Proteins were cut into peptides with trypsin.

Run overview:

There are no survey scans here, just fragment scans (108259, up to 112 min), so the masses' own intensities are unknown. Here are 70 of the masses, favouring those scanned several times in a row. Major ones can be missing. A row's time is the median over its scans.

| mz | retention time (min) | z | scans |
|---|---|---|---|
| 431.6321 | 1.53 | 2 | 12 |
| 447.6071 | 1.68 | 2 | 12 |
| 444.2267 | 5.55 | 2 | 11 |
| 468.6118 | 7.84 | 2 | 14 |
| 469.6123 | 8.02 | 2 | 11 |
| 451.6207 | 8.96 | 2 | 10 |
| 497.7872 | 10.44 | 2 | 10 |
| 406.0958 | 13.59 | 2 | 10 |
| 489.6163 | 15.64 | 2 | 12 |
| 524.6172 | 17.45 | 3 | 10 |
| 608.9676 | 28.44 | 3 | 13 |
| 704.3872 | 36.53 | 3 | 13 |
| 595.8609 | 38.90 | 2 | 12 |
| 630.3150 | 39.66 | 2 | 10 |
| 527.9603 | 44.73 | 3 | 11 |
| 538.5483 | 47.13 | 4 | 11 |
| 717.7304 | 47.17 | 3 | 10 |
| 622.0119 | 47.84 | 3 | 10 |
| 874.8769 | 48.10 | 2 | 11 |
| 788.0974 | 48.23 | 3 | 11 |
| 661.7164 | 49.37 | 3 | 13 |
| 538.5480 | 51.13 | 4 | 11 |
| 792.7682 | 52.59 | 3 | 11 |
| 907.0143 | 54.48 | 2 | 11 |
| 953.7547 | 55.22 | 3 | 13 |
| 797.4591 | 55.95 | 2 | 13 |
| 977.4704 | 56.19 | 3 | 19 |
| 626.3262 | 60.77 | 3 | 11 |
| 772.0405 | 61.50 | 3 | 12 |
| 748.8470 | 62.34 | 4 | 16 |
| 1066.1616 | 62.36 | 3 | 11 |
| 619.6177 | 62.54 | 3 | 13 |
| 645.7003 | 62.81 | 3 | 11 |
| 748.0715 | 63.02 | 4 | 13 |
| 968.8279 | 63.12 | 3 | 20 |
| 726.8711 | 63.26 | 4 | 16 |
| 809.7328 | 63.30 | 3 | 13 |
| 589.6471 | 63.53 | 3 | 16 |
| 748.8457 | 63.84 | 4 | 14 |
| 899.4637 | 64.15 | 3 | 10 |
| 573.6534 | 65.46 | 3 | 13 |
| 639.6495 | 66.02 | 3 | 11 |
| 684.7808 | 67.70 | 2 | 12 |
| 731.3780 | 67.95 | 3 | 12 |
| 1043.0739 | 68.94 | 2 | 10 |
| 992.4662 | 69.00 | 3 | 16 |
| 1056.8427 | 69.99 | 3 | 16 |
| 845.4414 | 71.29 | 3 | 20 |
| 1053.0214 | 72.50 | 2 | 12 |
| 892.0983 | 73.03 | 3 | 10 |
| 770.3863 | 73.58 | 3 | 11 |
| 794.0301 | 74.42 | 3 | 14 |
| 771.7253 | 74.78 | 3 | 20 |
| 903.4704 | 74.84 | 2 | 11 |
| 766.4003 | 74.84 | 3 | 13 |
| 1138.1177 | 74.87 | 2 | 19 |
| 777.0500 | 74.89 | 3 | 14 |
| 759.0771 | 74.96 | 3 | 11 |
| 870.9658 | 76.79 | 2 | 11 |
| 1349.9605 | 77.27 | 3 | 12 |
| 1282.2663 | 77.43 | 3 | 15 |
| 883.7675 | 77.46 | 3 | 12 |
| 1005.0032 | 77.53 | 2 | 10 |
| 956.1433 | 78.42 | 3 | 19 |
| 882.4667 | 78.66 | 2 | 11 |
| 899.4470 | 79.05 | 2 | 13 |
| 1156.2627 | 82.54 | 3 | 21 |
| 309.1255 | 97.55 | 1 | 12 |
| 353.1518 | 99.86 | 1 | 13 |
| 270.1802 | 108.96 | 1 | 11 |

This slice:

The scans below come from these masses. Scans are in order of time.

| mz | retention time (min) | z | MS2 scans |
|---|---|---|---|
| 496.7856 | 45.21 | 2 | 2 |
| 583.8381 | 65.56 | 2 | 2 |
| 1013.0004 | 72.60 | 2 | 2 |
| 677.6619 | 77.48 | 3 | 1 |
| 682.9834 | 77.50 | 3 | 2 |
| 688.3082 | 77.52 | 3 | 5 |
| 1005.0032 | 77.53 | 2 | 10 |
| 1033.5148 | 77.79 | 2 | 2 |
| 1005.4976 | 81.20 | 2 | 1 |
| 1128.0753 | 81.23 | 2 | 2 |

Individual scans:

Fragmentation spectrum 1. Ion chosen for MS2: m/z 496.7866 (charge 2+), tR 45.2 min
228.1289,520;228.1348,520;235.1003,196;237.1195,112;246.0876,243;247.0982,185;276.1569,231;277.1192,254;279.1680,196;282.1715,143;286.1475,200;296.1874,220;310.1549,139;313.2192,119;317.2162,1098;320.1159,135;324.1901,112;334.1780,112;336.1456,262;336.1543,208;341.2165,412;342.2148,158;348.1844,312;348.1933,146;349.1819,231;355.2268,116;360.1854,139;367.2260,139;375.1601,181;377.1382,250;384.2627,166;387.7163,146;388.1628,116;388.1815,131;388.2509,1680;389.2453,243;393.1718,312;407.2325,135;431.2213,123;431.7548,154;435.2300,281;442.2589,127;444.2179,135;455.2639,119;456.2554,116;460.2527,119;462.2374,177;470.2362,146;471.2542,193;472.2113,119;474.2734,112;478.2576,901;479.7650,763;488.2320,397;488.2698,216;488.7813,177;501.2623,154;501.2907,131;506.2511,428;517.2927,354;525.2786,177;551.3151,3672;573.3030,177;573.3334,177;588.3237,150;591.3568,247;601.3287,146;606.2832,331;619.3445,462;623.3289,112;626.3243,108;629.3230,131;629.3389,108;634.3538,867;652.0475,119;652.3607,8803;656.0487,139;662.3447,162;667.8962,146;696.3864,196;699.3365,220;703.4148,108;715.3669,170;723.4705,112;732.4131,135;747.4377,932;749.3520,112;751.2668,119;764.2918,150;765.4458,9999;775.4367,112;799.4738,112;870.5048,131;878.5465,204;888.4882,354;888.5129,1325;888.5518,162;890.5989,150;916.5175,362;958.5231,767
Assignment: NLLTYAGLK
Confidence: 65%
Runners-up: NILTYAGLK - 35%
These differ only by I and L, which have the same mass.
Fragment matches (first sequence): 317.2162: y_3, 388.2509: y_4, 551.3151: y_5, 276.1569: y_5²⁺, 652.3607: y_6, 765.4458: y_7, 228.1348: b_2, 341.2165: b_3, 442.2589: b_4, 634.3538: y_6-H2O, 747.4377: y_7-H2O, 324.1901: b_3-NH3, 715.3669: b_7-H2O, 313.2192: a_3, 488.2698: prec-NH3²⁺, 336.1543: internal TYA, 393.1718: internal TYAG

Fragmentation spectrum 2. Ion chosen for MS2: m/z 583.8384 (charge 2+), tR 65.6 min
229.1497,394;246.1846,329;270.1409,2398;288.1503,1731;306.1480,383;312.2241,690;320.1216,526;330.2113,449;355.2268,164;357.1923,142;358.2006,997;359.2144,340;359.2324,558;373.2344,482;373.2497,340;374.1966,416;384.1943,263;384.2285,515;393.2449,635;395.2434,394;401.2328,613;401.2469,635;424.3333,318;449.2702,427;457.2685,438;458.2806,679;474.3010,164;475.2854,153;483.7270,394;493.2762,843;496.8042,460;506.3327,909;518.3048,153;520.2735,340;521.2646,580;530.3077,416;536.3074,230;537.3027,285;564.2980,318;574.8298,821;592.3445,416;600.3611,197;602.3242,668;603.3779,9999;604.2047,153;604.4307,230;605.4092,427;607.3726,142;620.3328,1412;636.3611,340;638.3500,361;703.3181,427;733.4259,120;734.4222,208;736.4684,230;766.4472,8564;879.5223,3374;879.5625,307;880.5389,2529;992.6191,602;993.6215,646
Assignment: SSLIYPLFVK
Confidence: 99%
Runners-up: none
Fragment matches: 246.1846: y_2, 393.2449: y_3, 506.3327: y_4, 603.3779: y_5, 766.4472: y_6, 879.5223: y_7, 992.6191: y_8, 496.8042: y_8²⁺, 288.1503: b_3, 401.2328: b_4, 564.2980: b_5, 229.1497: y_2-NH3, 270.1409: b_3-H2O, 574.8298: prec-H2O²⁺, 993.6215: y_8 iso1

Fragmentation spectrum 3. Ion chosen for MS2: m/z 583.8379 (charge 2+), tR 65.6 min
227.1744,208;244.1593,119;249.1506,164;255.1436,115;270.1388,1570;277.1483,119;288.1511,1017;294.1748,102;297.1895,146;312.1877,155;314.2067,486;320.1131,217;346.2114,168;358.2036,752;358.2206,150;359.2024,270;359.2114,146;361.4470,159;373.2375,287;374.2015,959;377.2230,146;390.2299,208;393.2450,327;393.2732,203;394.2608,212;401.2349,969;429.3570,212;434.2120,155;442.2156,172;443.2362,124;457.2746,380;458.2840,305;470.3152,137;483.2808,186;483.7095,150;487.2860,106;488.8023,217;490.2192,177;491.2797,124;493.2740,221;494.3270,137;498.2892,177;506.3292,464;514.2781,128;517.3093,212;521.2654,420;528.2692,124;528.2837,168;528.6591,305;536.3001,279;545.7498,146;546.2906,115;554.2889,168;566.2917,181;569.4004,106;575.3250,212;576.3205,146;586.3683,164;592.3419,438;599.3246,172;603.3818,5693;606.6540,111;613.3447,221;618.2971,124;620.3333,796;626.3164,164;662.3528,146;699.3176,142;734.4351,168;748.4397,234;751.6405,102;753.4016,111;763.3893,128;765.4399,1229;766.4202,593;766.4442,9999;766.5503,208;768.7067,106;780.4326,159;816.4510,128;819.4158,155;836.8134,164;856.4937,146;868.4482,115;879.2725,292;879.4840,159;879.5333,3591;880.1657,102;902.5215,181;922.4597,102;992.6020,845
Same precursor as scan 2 and at about the same time. Recurring here: that scan's b_3, b_4, y_3, y_4, y_5, y_6, y_7 and y_8.
Assignment: SSLIYPLFVK
Confidence: 99%
Runners-up: none
Fragment matches: 393.2450: y_3, 506.3292: y_4, 603.3818: y_5, 766.4442: y_6, 879.5333: y_7, 992.6020: y_8, 288.1511: b_3, 401.2349: b_4, 270.1388: b_3-H2O, 546.2906: b_5-H2O, 575.3250: prec-NH3²⁺, 227.1744: internal LI, 314.2067: internal SLI, 374.2015: internal IYP, 457.2746: internal PLFV, 487.2860: internal LIYP

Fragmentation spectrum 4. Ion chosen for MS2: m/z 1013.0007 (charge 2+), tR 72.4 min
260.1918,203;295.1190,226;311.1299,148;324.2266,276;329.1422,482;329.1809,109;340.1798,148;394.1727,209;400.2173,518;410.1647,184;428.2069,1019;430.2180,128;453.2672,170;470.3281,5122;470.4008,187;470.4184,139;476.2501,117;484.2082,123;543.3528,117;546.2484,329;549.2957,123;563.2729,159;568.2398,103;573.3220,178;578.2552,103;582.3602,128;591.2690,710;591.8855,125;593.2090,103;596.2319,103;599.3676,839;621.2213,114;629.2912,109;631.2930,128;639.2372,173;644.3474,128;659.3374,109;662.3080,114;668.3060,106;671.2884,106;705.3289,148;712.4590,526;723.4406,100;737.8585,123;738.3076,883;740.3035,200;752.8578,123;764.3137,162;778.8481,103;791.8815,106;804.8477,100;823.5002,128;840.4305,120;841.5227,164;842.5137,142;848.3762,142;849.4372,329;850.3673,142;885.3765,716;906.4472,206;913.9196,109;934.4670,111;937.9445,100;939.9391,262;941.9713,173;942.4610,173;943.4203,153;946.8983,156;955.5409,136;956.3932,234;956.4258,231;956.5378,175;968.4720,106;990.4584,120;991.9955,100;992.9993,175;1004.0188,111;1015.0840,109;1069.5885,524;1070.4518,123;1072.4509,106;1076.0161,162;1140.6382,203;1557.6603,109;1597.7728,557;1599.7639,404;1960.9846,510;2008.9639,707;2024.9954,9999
Assignment: AAADVYM[Oxidation]FANDQLEPLIK
Confidence: 99%
Runners-up: none
Fragment matches: 260.1918: y_2, 470.3281: y_4, 599.3676: y_5, 712.4590: y_6, 955.5409: y_8, 1069.5885: y_9, 1140.6382: y_10, 644.3474: y_11²⁺, 1597.7728: y_13, 906.4472: y_15²⁺, 941.9713: y_16²⁺, 329.1422: b_4, 428.2069: b_5, 591.2690: b_6, 738.3076: b_7, 885.3765: b_8, 956.4258: b_9, 1070.4518: b_10, 582.3602: y_5-NH3, 823.5002: y_7-NH3, 840.4305: y_14-NH3²⁺, 968.4720: y_17-H2O²⁺, 311.1299: b_4-H2O, 400.2173: a_5, 2024.9954: prec, 324.2266: internal PLI, 453.2672: internal LEPL

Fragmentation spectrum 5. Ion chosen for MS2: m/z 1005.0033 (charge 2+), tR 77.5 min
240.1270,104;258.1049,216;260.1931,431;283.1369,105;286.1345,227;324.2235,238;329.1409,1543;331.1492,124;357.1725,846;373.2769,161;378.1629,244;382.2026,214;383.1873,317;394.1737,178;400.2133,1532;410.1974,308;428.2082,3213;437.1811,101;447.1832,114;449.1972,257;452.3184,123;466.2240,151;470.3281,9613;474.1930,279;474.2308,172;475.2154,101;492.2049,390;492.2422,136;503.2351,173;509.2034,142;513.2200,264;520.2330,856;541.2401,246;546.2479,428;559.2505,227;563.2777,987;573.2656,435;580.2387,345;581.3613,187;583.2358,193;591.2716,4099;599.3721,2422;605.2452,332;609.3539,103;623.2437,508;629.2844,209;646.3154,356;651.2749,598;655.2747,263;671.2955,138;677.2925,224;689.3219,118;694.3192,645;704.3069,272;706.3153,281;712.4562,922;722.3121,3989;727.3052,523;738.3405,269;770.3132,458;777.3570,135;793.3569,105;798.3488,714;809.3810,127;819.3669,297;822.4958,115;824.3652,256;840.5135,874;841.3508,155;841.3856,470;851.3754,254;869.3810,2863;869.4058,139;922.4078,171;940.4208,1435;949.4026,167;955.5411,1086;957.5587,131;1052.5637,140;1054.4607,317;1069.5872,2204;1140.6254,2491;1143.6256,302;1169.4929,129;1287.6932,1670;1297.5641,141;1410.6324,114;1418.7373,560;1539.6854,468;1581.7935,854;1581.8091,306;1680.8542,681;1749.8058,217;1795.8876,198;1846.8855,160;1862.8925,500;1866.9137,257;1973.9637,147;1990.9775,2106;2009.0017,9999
Relative to scan 4, this peptide measures about 15.99 Da lighter. Shared peaks include scan 4's b_6, y_2, y_4, y_5, y_6, y_8, y_9 and y_10. Moved by the same mass: scan 4's b_7 to 722.3121, b_8 to 869.3810, b_9 to 940.4208, b_10 to 1054.4607, y_13 to 1581.7935.
Assignment: AAADVYMFANDQLEPLIK
Confidence: 99%
Runners-up: none
Fragment matches: 260.1931: y_2, 373.2769: y_3, 470.3281: y_4, 599.3721: y_5, 712.4562: y_6, 840.5135: y_7, 955.5411: y_8, 1069.5872: y_9, 1140.6254: y_10, 1287.6932: y_11, 1418.7373: y_12, 1581.7935: y_13, 1680.8542: y_14, 1795.8876: y_15, 1866.9137: y_16, 329.1409: b_4, 428.2082: b_5, 591.2716: b_6, 722.3121: b_7, 869.3810: b_8, 940.4208: b_9, 1054.4607: b_10, 1169.4929: b_11, 1297.5641: b_12, 1410.6324: b_13, 1539.6854: b_14, 1749.8058: b_16, 1862.8925: b_17, 452.3184: y_4-H2O, 581.3613: y_5-H2O, 822.4958: y_7-H2O, 1052.5637: y_9-NH3, 410.1974: b_5-H2O, 573.2656: b_6-H2O, 704.3069: b_7-H2O, 851.3754: b_8-H2O, 922.4078: b_9-H2O, 563.2777: a_6, 694.3192: a_7, 841.3856: a_8, 2009.0017: prec, 258.1049: internal AAD, 357.1725: internal DQL, 378.1629: internal DVY, 449.1972: internal ADVY, 509.2034: internal DVYM

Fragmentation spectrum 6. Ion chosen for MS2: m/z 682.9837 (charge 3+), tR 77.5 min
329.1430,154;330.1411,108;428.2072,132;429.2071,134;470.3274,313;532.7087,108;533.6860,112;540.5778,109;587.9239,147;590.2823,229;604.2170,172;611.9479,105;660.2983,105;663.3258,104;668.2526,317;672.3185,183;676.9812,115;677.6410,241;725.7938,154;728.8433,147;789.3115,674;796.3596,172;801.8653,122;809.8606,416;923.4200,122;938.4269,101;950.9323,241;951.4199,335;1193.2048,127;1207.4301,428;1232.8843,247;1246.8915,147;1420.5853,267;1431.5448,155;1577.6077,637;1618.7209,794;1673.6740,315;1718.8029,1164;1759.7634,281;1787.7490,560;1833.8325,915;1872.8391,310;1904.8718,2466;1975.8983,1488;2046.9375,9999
Relative to scan 5, the neutral mass is about 37.94 Da heavier. Shared peaks include that scan's b_4, b_5 and y_4. Shifted by that mass: that scan's b_11 to 1207.4301, b_14 to 1577.6077, b_16 to 1787.7490, y_14 to 1718.8029, y_15 to 1833.8325.
Assignment: AAADVYMFANDQLEPLIK and a calcium ion in place of two protons (+37.947 Da), position not fixed by the fragments
Confidence: 90%
Runners-up: none
Fragment matches: 470.3274: y_4, 663.3258: y_11²⁺, 728.8433: y_12²⁺, 1718.8029: y_14, 1833.8325: y_15, 611.9479: y_15³⁺, 1904.8718: y_16, 1975.8983: y_17, 329.1430: b_4, 428.2072: b_5, 1207.4301: b_11, 1577.6077: b_14, 1787.7490: b_16, 801.8653: y_13-NH3²⁺, 1431.5448: b_13-NH3, 1759.7634: a_16, 676.9812: prec-H2O³⁺, 2046.9375: prec

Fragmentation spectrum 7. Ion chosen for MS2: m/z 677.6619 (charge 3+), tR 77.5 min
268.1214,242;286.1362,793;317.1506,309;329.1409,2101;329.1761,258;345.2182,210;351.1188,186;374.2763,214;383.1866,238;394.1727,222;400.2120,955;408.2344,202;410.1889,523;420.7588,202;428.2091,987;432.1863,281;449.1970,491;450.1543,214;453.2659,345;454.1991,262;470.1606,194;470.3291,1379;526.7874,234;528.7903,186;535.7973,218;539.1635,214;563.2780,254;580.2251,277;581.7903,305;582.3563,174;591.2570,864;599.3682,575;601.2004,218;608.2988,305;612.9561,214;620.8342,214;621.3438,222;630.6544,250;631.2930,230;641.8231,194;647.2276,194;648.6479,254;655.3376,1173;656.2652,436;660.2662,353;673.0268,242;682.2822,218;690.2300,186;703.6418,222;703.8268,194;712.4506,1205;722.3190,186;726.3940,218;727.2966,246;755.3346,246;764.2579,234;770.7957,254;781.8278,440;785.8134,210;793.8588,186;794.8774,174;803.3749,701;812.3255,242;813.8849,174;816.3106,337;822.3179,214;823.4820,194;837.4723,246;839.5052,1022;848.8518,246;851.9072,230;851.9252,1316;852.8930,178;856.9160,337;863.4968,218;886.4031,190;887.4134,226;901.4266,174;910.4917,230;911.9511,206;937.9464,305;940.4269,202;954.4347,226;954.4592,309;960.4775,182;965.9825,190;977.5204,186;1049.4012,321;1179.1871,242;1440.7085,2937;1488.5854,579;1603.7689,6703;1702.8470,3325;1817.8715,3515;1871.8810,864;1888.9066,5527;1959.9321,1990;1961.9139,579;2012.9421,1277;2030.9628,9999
Against scan 5, this peptide measures about 21.97 Da heavier. Recurring here: scan 5's b_4, b_5, b_7, b_9, y_4, y_5 and y_6. Moved by the same mass: that scan's y_8 to 977.5204, y_12 to 1440.7085, y_13 to 1603.7689, y_14 to 1702.8470, y_15 to 1817.8715.
Assignment: AAADVYMFANDQLEPLIK with a sodium ion in place of a proton (+21.982 Da) (unlocalised)
Confidence: 90%
Runners-up: none
Fragment matches: 470.3291: y_4, 599.3682: y_5, 712.4506: y_6, 420.7588: y_7²⁺, 977.5204: y_8, 655.3376: y_11²⁺, 1440.7085: y_12, 1603.7689: y_13, 1702.8470: y_14, 851.9252: y_14²⁺, 1817.8715: y_15, 1888.9066: y_16, 1959.9321: y_17, 329.1409: b_4, 428.2091: b_5, 722.3190: b_7, 940.4269: b_9, 582.3563: y_5-NH3, 823.4820: y_7-NH3, 960.4775: y_8-NH3, 1871.8810: y_16-NH3, 2030.9628: prec, 286.1362: internal ADV, 449.1970: internal ADVY, 453.2659: internal LEPL, 470.1606: internal FAND[Cation:Na]

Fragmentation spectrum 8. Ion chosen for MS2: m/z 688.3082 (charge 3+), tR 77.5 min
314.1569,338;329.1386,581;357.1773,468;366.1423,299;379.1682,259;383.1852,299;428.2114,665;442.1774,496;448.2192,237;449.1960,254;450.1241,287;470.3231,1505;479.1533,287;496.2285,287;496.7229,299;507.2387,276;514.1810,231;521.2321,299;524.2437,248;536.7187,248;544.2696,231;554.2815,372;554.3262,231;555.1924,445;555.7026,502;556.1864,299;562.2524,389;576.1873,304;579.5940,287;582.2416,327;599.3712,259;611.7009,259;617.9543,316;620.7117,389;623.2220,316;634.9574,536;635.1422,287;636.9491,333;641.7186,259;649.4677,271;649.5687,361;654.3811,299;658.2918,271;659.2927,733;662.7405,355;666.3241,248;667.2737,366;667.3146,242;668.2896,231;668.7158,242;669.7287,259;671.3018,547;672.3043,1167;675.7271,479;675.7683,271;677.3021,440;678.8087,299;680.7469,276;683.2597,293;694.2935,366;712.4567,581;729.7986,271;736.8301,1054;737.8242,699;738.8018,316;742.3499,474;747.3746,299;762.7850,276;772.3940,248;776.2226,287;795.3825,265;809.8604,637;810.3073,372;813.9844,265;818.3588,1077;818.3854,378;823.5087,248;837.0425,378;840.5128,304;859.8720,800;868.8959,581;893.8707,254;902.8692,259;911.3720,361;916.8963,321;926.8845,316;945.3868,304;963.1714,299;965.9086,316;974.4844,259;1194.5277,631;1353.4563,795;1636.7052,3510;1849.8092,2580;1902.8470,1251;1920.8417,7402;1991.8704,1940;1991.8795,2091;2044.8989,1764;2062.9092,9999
Relative to scan 6, the neutral mass is about 15.97 Da heavier. The peaks in common include that scan's b_4, b_5 and y_4. Moved by the same mass, divided by the ion's charge: scan 6's y_12²⁺ to 736.8301, y_15 to 1849.8092, y_16 to 1920.8417, y_17 to 1991.8795.
Assignment: AAADVYM[Oxidation]FANDQLEPLIK with a calcium ion in place of two protons (+37.947 Da) (unlocalised)
Confidence: 90%
Runners-up: none
Fragment matches: 470.3231: y_4, 599.3712: y_5, 712.4567: y_6, 840.5128: y_7, 554.2815: y_9²⁺, 736.8301: y_12²⁺, 818.3854: y_13²⁺, 1849.8092: y_15, 1920.8417: y_16, 1991.8795: y_17, 329.1386: b_4, 428.2114: b_5, 823.5087: y_7-NH3, 809.8604: y_13-NH3²⁺, 916.8963: y_15-NH3²⁺, 1902.8470: y_16-H2O, 366.1423: internal M[Oxidation]FA, 449.1960: internal ADVY

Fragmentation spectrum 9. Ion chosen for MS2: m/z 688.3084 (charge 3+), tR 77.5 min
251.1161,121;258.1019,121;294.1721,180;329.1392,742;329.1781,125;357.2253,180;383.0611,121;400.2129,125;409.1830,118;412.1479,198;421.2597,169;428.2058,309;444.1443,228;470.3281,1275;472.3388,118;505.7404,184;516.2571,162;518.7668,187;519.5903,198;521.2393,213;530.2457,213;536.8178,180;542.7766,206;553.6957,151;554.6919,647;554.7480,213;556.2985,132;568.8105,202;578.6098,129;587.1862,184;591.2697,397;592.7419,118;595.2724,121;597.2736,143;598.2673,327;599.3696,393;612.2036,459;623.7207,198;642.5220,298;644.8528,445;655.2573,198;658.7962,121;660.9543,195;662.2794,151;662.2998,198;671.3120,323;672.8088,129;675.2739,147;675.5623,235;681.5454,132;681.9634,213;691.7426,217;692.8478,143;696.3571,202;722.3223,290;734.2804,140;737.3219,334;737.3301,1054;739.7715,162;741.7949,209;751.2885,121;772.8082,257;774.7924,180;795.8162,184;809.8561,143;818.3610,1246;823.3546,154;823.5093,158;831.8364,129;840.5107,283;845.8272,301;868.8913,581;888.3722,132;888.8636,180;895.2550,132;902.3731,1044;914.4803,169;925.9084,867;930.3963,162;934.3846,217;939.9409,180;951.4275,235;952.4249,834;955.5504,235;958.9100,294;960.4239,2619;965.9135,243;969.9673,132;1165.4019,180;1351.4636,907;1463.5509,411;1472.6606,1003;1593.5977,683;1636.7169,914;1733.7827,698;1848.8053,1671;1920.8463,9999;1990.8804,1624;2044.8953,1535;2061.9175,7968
Assignment: AAADVYM[Oxidation]FANDQLEPLIK plus a calcium ion in place of two protons (+37.947 Da), site not determined
Confidence: 40%
Runners-up: none
Fragment matches: 470.3281: y_4, 599.3696: y_5, 840.5107: y_7, 1472.6606: y_12, 818.3610: y_13²⁺, 1920.8463: y_16, 329.1392: b_4, 428.2058: b_5, 591.2697: b_6, 1351.4636: b_12, 1593.5977: b_14, 809.8561: y_13-NH3²⁺, 952.4249: y_16-NH3²⁺, 400.2129: a_5

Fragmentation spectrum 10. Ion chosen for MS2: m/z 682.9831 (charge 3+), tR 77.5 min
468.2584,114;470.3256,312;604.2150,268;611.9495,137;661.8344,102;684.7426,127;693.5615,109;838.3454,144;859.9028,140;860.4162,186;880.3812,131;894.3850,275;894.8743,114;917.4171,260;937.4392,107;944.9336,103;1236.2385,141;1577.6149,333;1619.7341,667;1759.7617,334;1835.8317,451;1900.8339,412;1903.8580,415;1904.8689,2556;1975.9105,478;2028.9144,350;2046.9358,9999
Assignment: AAADVYMFANDQLEPLIK with a calcium ion in place of two protons (+37.947 Da) (unlocalised)
Confidence: 40%
Runners-up: none
Fragment matches: 470.3256: y_4, 1619.7341: y_13, 859.9028: y_14²⁺, 917.4171: y_15²⁺, 611.9495: y_15³⁺, 1904.8689: y_16, 1975.9105: y_17, 1577.6149: b_14, 1900.8339: b_17, 2046.9358: prec

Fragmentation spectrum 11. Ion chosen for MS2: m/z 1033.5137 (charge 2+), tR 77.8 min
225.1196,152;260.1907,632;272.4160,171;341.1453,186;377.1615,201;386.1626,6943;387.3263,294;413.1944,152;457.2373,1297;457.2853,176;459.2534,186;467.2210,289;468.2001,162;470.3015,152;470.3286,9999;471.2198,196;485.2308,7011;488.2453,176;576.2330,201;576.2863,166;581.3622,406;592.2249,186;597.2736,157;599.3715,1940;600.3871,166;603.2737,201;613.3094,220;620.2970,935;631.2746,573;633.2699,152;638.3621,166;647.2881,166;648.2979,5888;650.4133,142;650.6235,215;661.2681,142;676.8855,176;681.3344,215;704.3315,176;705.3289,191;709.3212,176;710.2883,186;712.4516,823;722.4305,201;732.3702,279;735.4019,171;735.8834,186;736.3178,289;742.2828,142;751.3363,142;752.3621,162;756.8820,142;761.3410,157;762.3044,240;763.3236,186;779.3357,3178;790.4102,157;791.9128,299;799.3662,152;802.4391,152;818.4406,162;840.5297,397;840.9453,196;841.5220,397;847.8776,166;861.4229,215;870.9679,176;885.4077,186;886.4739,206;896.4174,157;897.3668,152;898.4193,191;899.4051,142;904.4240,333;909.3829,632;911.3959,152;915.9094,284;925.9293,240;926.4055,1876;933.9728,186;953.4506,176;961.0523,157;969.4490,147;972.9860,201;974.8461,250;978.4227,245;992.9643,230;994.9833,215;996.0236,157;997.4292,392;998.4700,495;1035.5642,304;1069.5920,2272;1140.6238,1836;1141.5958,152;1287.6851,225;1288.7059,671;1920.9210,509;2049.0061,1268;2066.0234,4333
Relative to scan 5, this peptide measures about 57.02 Da heavier. Shared peaks include that scan's y_4, y_5, y_6, y_7, y_9, y_10 and y_11. Shifted by that mass: that scan's b_4 to 386.1626, b_5 to 485.2308, b_6 to 648.2979, b_7 to 779.3357, b_8 to 926.4055.
Assignment: [Carbamidomethyl]-AAADVYMFANDQLEPLIK
Confidence: 75%
Runners-up: none
Fragment matches: 470.3286: y_4, 599.3715: y_5, 712.4516: y_6, 840.5297: y_7, 1069.5920: y_9, 1140.6238: y_10, 1287.6851: y_11, 840.9453: y_14²⁺, 933.9728: y_16²⁺, 386.1626: b_4, 485.2308: b_5, 648.2979: b_6, 779.3357: b_7, 926.4055: b_8, 997.4292: b_9, 581.3622: y_5-H2O, 1920.9210: y_17-NH3, 467.2210: b_5-H2O, 761.3410: b_7-H2O, 457.2373: a_5, 620.2970: a_6, 751.3363: a_7, 969.4490: a_9, 2066.0234: prec, 471.2198: internal NDQL

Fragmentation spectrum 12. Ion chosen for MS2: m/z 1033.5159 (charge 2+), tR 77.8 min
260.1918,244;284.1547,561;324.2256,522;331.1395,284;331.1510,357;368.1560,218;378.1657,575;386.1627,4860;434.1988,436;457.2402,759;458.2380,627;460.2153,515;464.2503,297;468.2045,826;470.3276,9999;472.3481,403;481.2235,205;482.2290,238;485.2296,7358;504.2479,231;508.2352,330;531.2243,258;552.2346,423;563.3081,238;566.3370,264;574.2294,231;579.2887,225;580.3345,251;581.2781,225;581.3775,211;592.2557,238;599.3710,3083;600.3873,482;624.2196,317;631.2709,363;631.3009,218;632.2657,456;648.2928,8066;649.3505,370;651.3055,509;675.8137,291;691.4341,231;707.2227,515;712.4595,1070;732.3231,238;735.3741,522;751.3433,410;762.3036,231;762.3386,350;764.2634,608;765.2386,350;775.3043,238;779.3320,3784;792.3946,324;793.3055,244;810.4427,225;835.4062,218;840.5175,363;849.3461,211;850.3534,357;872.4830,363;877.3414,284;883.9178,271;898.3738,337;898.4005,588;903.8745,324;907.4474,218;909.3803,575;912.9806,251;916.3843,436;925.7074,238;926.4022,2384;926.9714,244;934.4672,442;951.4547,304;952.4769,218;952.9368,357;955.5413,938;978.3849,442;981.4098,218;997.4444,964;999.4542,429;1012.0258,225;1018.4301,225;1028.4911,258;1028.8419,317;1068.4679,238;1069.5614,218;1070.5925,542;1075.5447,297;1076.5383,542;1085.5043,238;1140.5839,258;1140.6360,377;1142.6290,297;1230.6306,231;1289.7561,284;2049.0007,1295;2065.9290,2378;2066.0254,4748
Compared with scan 5, this peptide measures about 57.03 Da heavier. Recurring here: that scan's y_2, y_4, y_5, y_6, y_7, y_8 and y_10. Shifted by that mass: scan 5's b_4 to 386.1627, b_5 to 485.2296, b_6 to 648.2928, b_7 to 779.3320, b_8 to 926.4022.
Assignment: [Carbamidomethyl]-AAADVYMFANDQLEPLIK
Confidence: 75%
Runners-up: none
Fragment matches: 260.1918: y_2, 470.3276: y_4, 599.3710: y_5, 712.4595: y_6, 840.5175: y_7, 955.5413: y_8, 1069.5614: y_9, 1140.6360: y_10, 386.1627: b_4, 485.2296: b_5, 648.2928: b_6, 779.3320: b_7, 926.4022: b_8, 997.4444: b_9, 368.1560: b_4-H2O, 457.2402: a_5, 898.4005: a_8, 324.2256: internal PLI, 378.1657: internal DVY

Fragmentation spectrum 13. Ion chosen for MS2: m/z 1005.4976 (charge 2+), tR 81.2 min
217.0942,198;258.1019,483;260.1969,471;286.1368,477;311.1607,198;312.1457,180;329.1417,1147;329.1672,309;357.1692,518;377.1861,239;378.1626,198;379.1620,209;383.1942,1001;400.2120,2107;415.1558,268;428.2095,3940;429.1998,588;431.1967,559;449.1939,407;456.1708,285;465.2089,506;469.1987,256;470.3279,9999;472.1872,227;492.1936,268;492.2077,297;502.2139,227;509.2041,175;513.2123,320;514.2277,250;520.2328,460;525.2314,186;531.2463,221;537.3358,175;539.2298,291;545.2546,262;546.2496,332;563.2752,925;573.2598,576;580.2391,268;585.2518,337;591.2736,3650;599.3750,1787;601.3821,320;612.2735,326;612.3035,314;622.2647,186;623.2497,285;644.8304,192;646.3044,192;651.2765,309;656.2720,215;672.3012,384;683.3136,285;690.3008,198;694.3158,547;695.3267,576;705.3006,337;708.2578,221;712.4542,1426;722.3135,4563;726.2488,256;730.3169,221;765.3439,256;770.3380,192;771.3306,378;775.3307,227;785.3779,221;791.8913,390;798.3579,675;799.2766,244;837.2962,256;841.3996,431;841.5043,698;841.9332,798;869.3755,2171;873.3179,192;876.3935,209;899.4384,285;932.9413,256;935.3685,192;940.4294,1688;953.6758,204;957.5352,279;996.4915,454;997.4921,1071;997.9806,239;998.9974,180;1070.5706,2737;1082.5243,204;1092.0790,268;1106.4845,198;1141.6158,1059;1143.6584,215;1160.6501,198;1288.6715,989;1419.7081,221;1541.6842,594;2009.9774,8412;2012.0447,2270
Compared with scan 5, the neutral mass is about 0.99 Da heavier. Recurring here: that scan's b_6, b_7, b_8, b_9, y_2, y_4, y_5 and y_6. Moved by the same mass: scan 5's y_7 to 841.5043, y_9 to 1070.5706, y_10 to 1141.6158, y_11 to 1288.6715, y_12 to 1419.7081.
Assignment: AAADVYMFANDQ[Deamidated]LEPLIK
Confidence: 95%
Runners-up: none
Fragment matches: 260.1969: y_2, 470.3279: y_4, 599.3750: y_5, 712.4542: y_6, 841.5043: y_7, 1070.5706: y_9, 1141.6158: y_10, 1288.6715: y_11, 644.8304: y_11²⁺, 1419.7081: y_12, 791.8913: y_13²⁺, 329.1417: b_4, 428.2095: b_5, 591.2736: b_6, 722.3135: b_7, 869.3755: b_8, 940.4294: b_9, 573.2598: b_6-H2O, 563.2752: a_6, 694.3158: a_7, 996.4915: prec-H2O²⁺, 2009.9774: prec, 286.1368: internal ADV, 378.1626: internal DVY, 509.2041: internal DVYM, 513.2123: internal YMFA

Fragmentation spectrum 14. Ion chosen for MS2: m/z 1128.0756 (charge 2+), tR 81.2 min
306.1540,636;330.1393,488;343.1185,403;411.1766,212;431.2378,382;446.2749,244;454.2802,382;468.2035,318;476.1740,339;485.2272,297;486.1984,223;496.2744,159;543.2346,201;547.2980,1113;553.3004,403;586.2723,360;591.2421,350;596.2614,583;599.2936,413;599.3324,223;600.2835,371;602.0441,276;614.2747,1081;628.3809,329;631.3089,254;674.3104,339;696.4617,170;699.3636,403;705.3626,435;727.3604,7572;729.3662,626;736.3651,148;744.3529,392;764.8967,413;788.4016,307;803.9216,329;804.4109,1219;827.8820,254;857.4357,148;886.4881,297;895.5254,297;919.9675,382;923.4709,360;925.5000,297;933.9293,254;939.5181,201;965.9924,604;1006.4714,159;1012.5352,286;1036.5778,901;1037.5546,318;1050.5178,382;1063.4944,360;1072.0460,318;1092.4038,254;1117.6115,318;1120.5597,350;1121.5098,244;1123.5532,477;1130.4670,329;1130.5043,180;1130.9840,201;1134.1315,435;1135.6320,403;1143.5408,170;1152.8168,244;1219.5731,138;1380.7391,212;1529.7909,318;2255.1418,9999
Assignment: IADQGEIPVIVGGSDAWQLMR
Confidence: 99%
Runners-up: none
Fragment matches: 306.1540: y_2, 547.2980: y_4, 804.4109: y_6, 1006.4714: y_8, 1063.4944: y_9, 1219.5731: y_11, 764.8967: y_14²⁺, 485.2272: b_5, 614.2747: b_6, 727.3604: b_7, 923.4709: b_9, 1036.5778: b_10, 1135.6320: b_11, 468.2035: b_5-NH3, 596.2614: b_6-H2O, 1117.6115: b_11-H2O, 699.3636: a_7, 2255.1418: prec

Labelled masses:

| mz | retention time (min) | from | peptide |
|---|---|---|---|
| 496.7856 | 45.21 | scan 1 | NLLTYAGLK (I or L uncertain) |
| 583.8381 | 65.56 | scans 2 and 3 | SSLIYPLFVK |
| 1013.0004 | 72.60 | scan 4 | AAADVYM[Oxidation]FANDQLEPLIK |
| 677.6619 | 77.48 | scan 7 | AAADVYMFANDQLEPLIK with a sodium ion in place of a proton (+21.982 Da); the site is not settled |
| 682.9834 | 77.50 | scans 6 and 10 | AAADVYMFANDQLEPLIK + a calcium ion in place of two protons (+37.947 Da) (site open) |
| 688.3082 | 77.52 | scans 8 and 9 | AAADVYM[Oxidation]FANDQLEPLIK with a calcium ion in place of two protons (+37.947 Da); the site is not settled |
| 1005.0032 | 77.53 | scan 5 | AAADVYMFANDQLEPLIK |
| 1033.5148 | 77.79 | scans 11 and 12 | [Carbamidomethyl]-AAADVYMFANDQLEPLIK (uncertain) |
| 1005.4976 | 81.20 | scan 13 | AAADVYMFANDQ[Deamidated]LEPLIK |
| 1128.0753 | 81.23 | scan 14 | IADQGEIPVIVGGSDAWQLMR |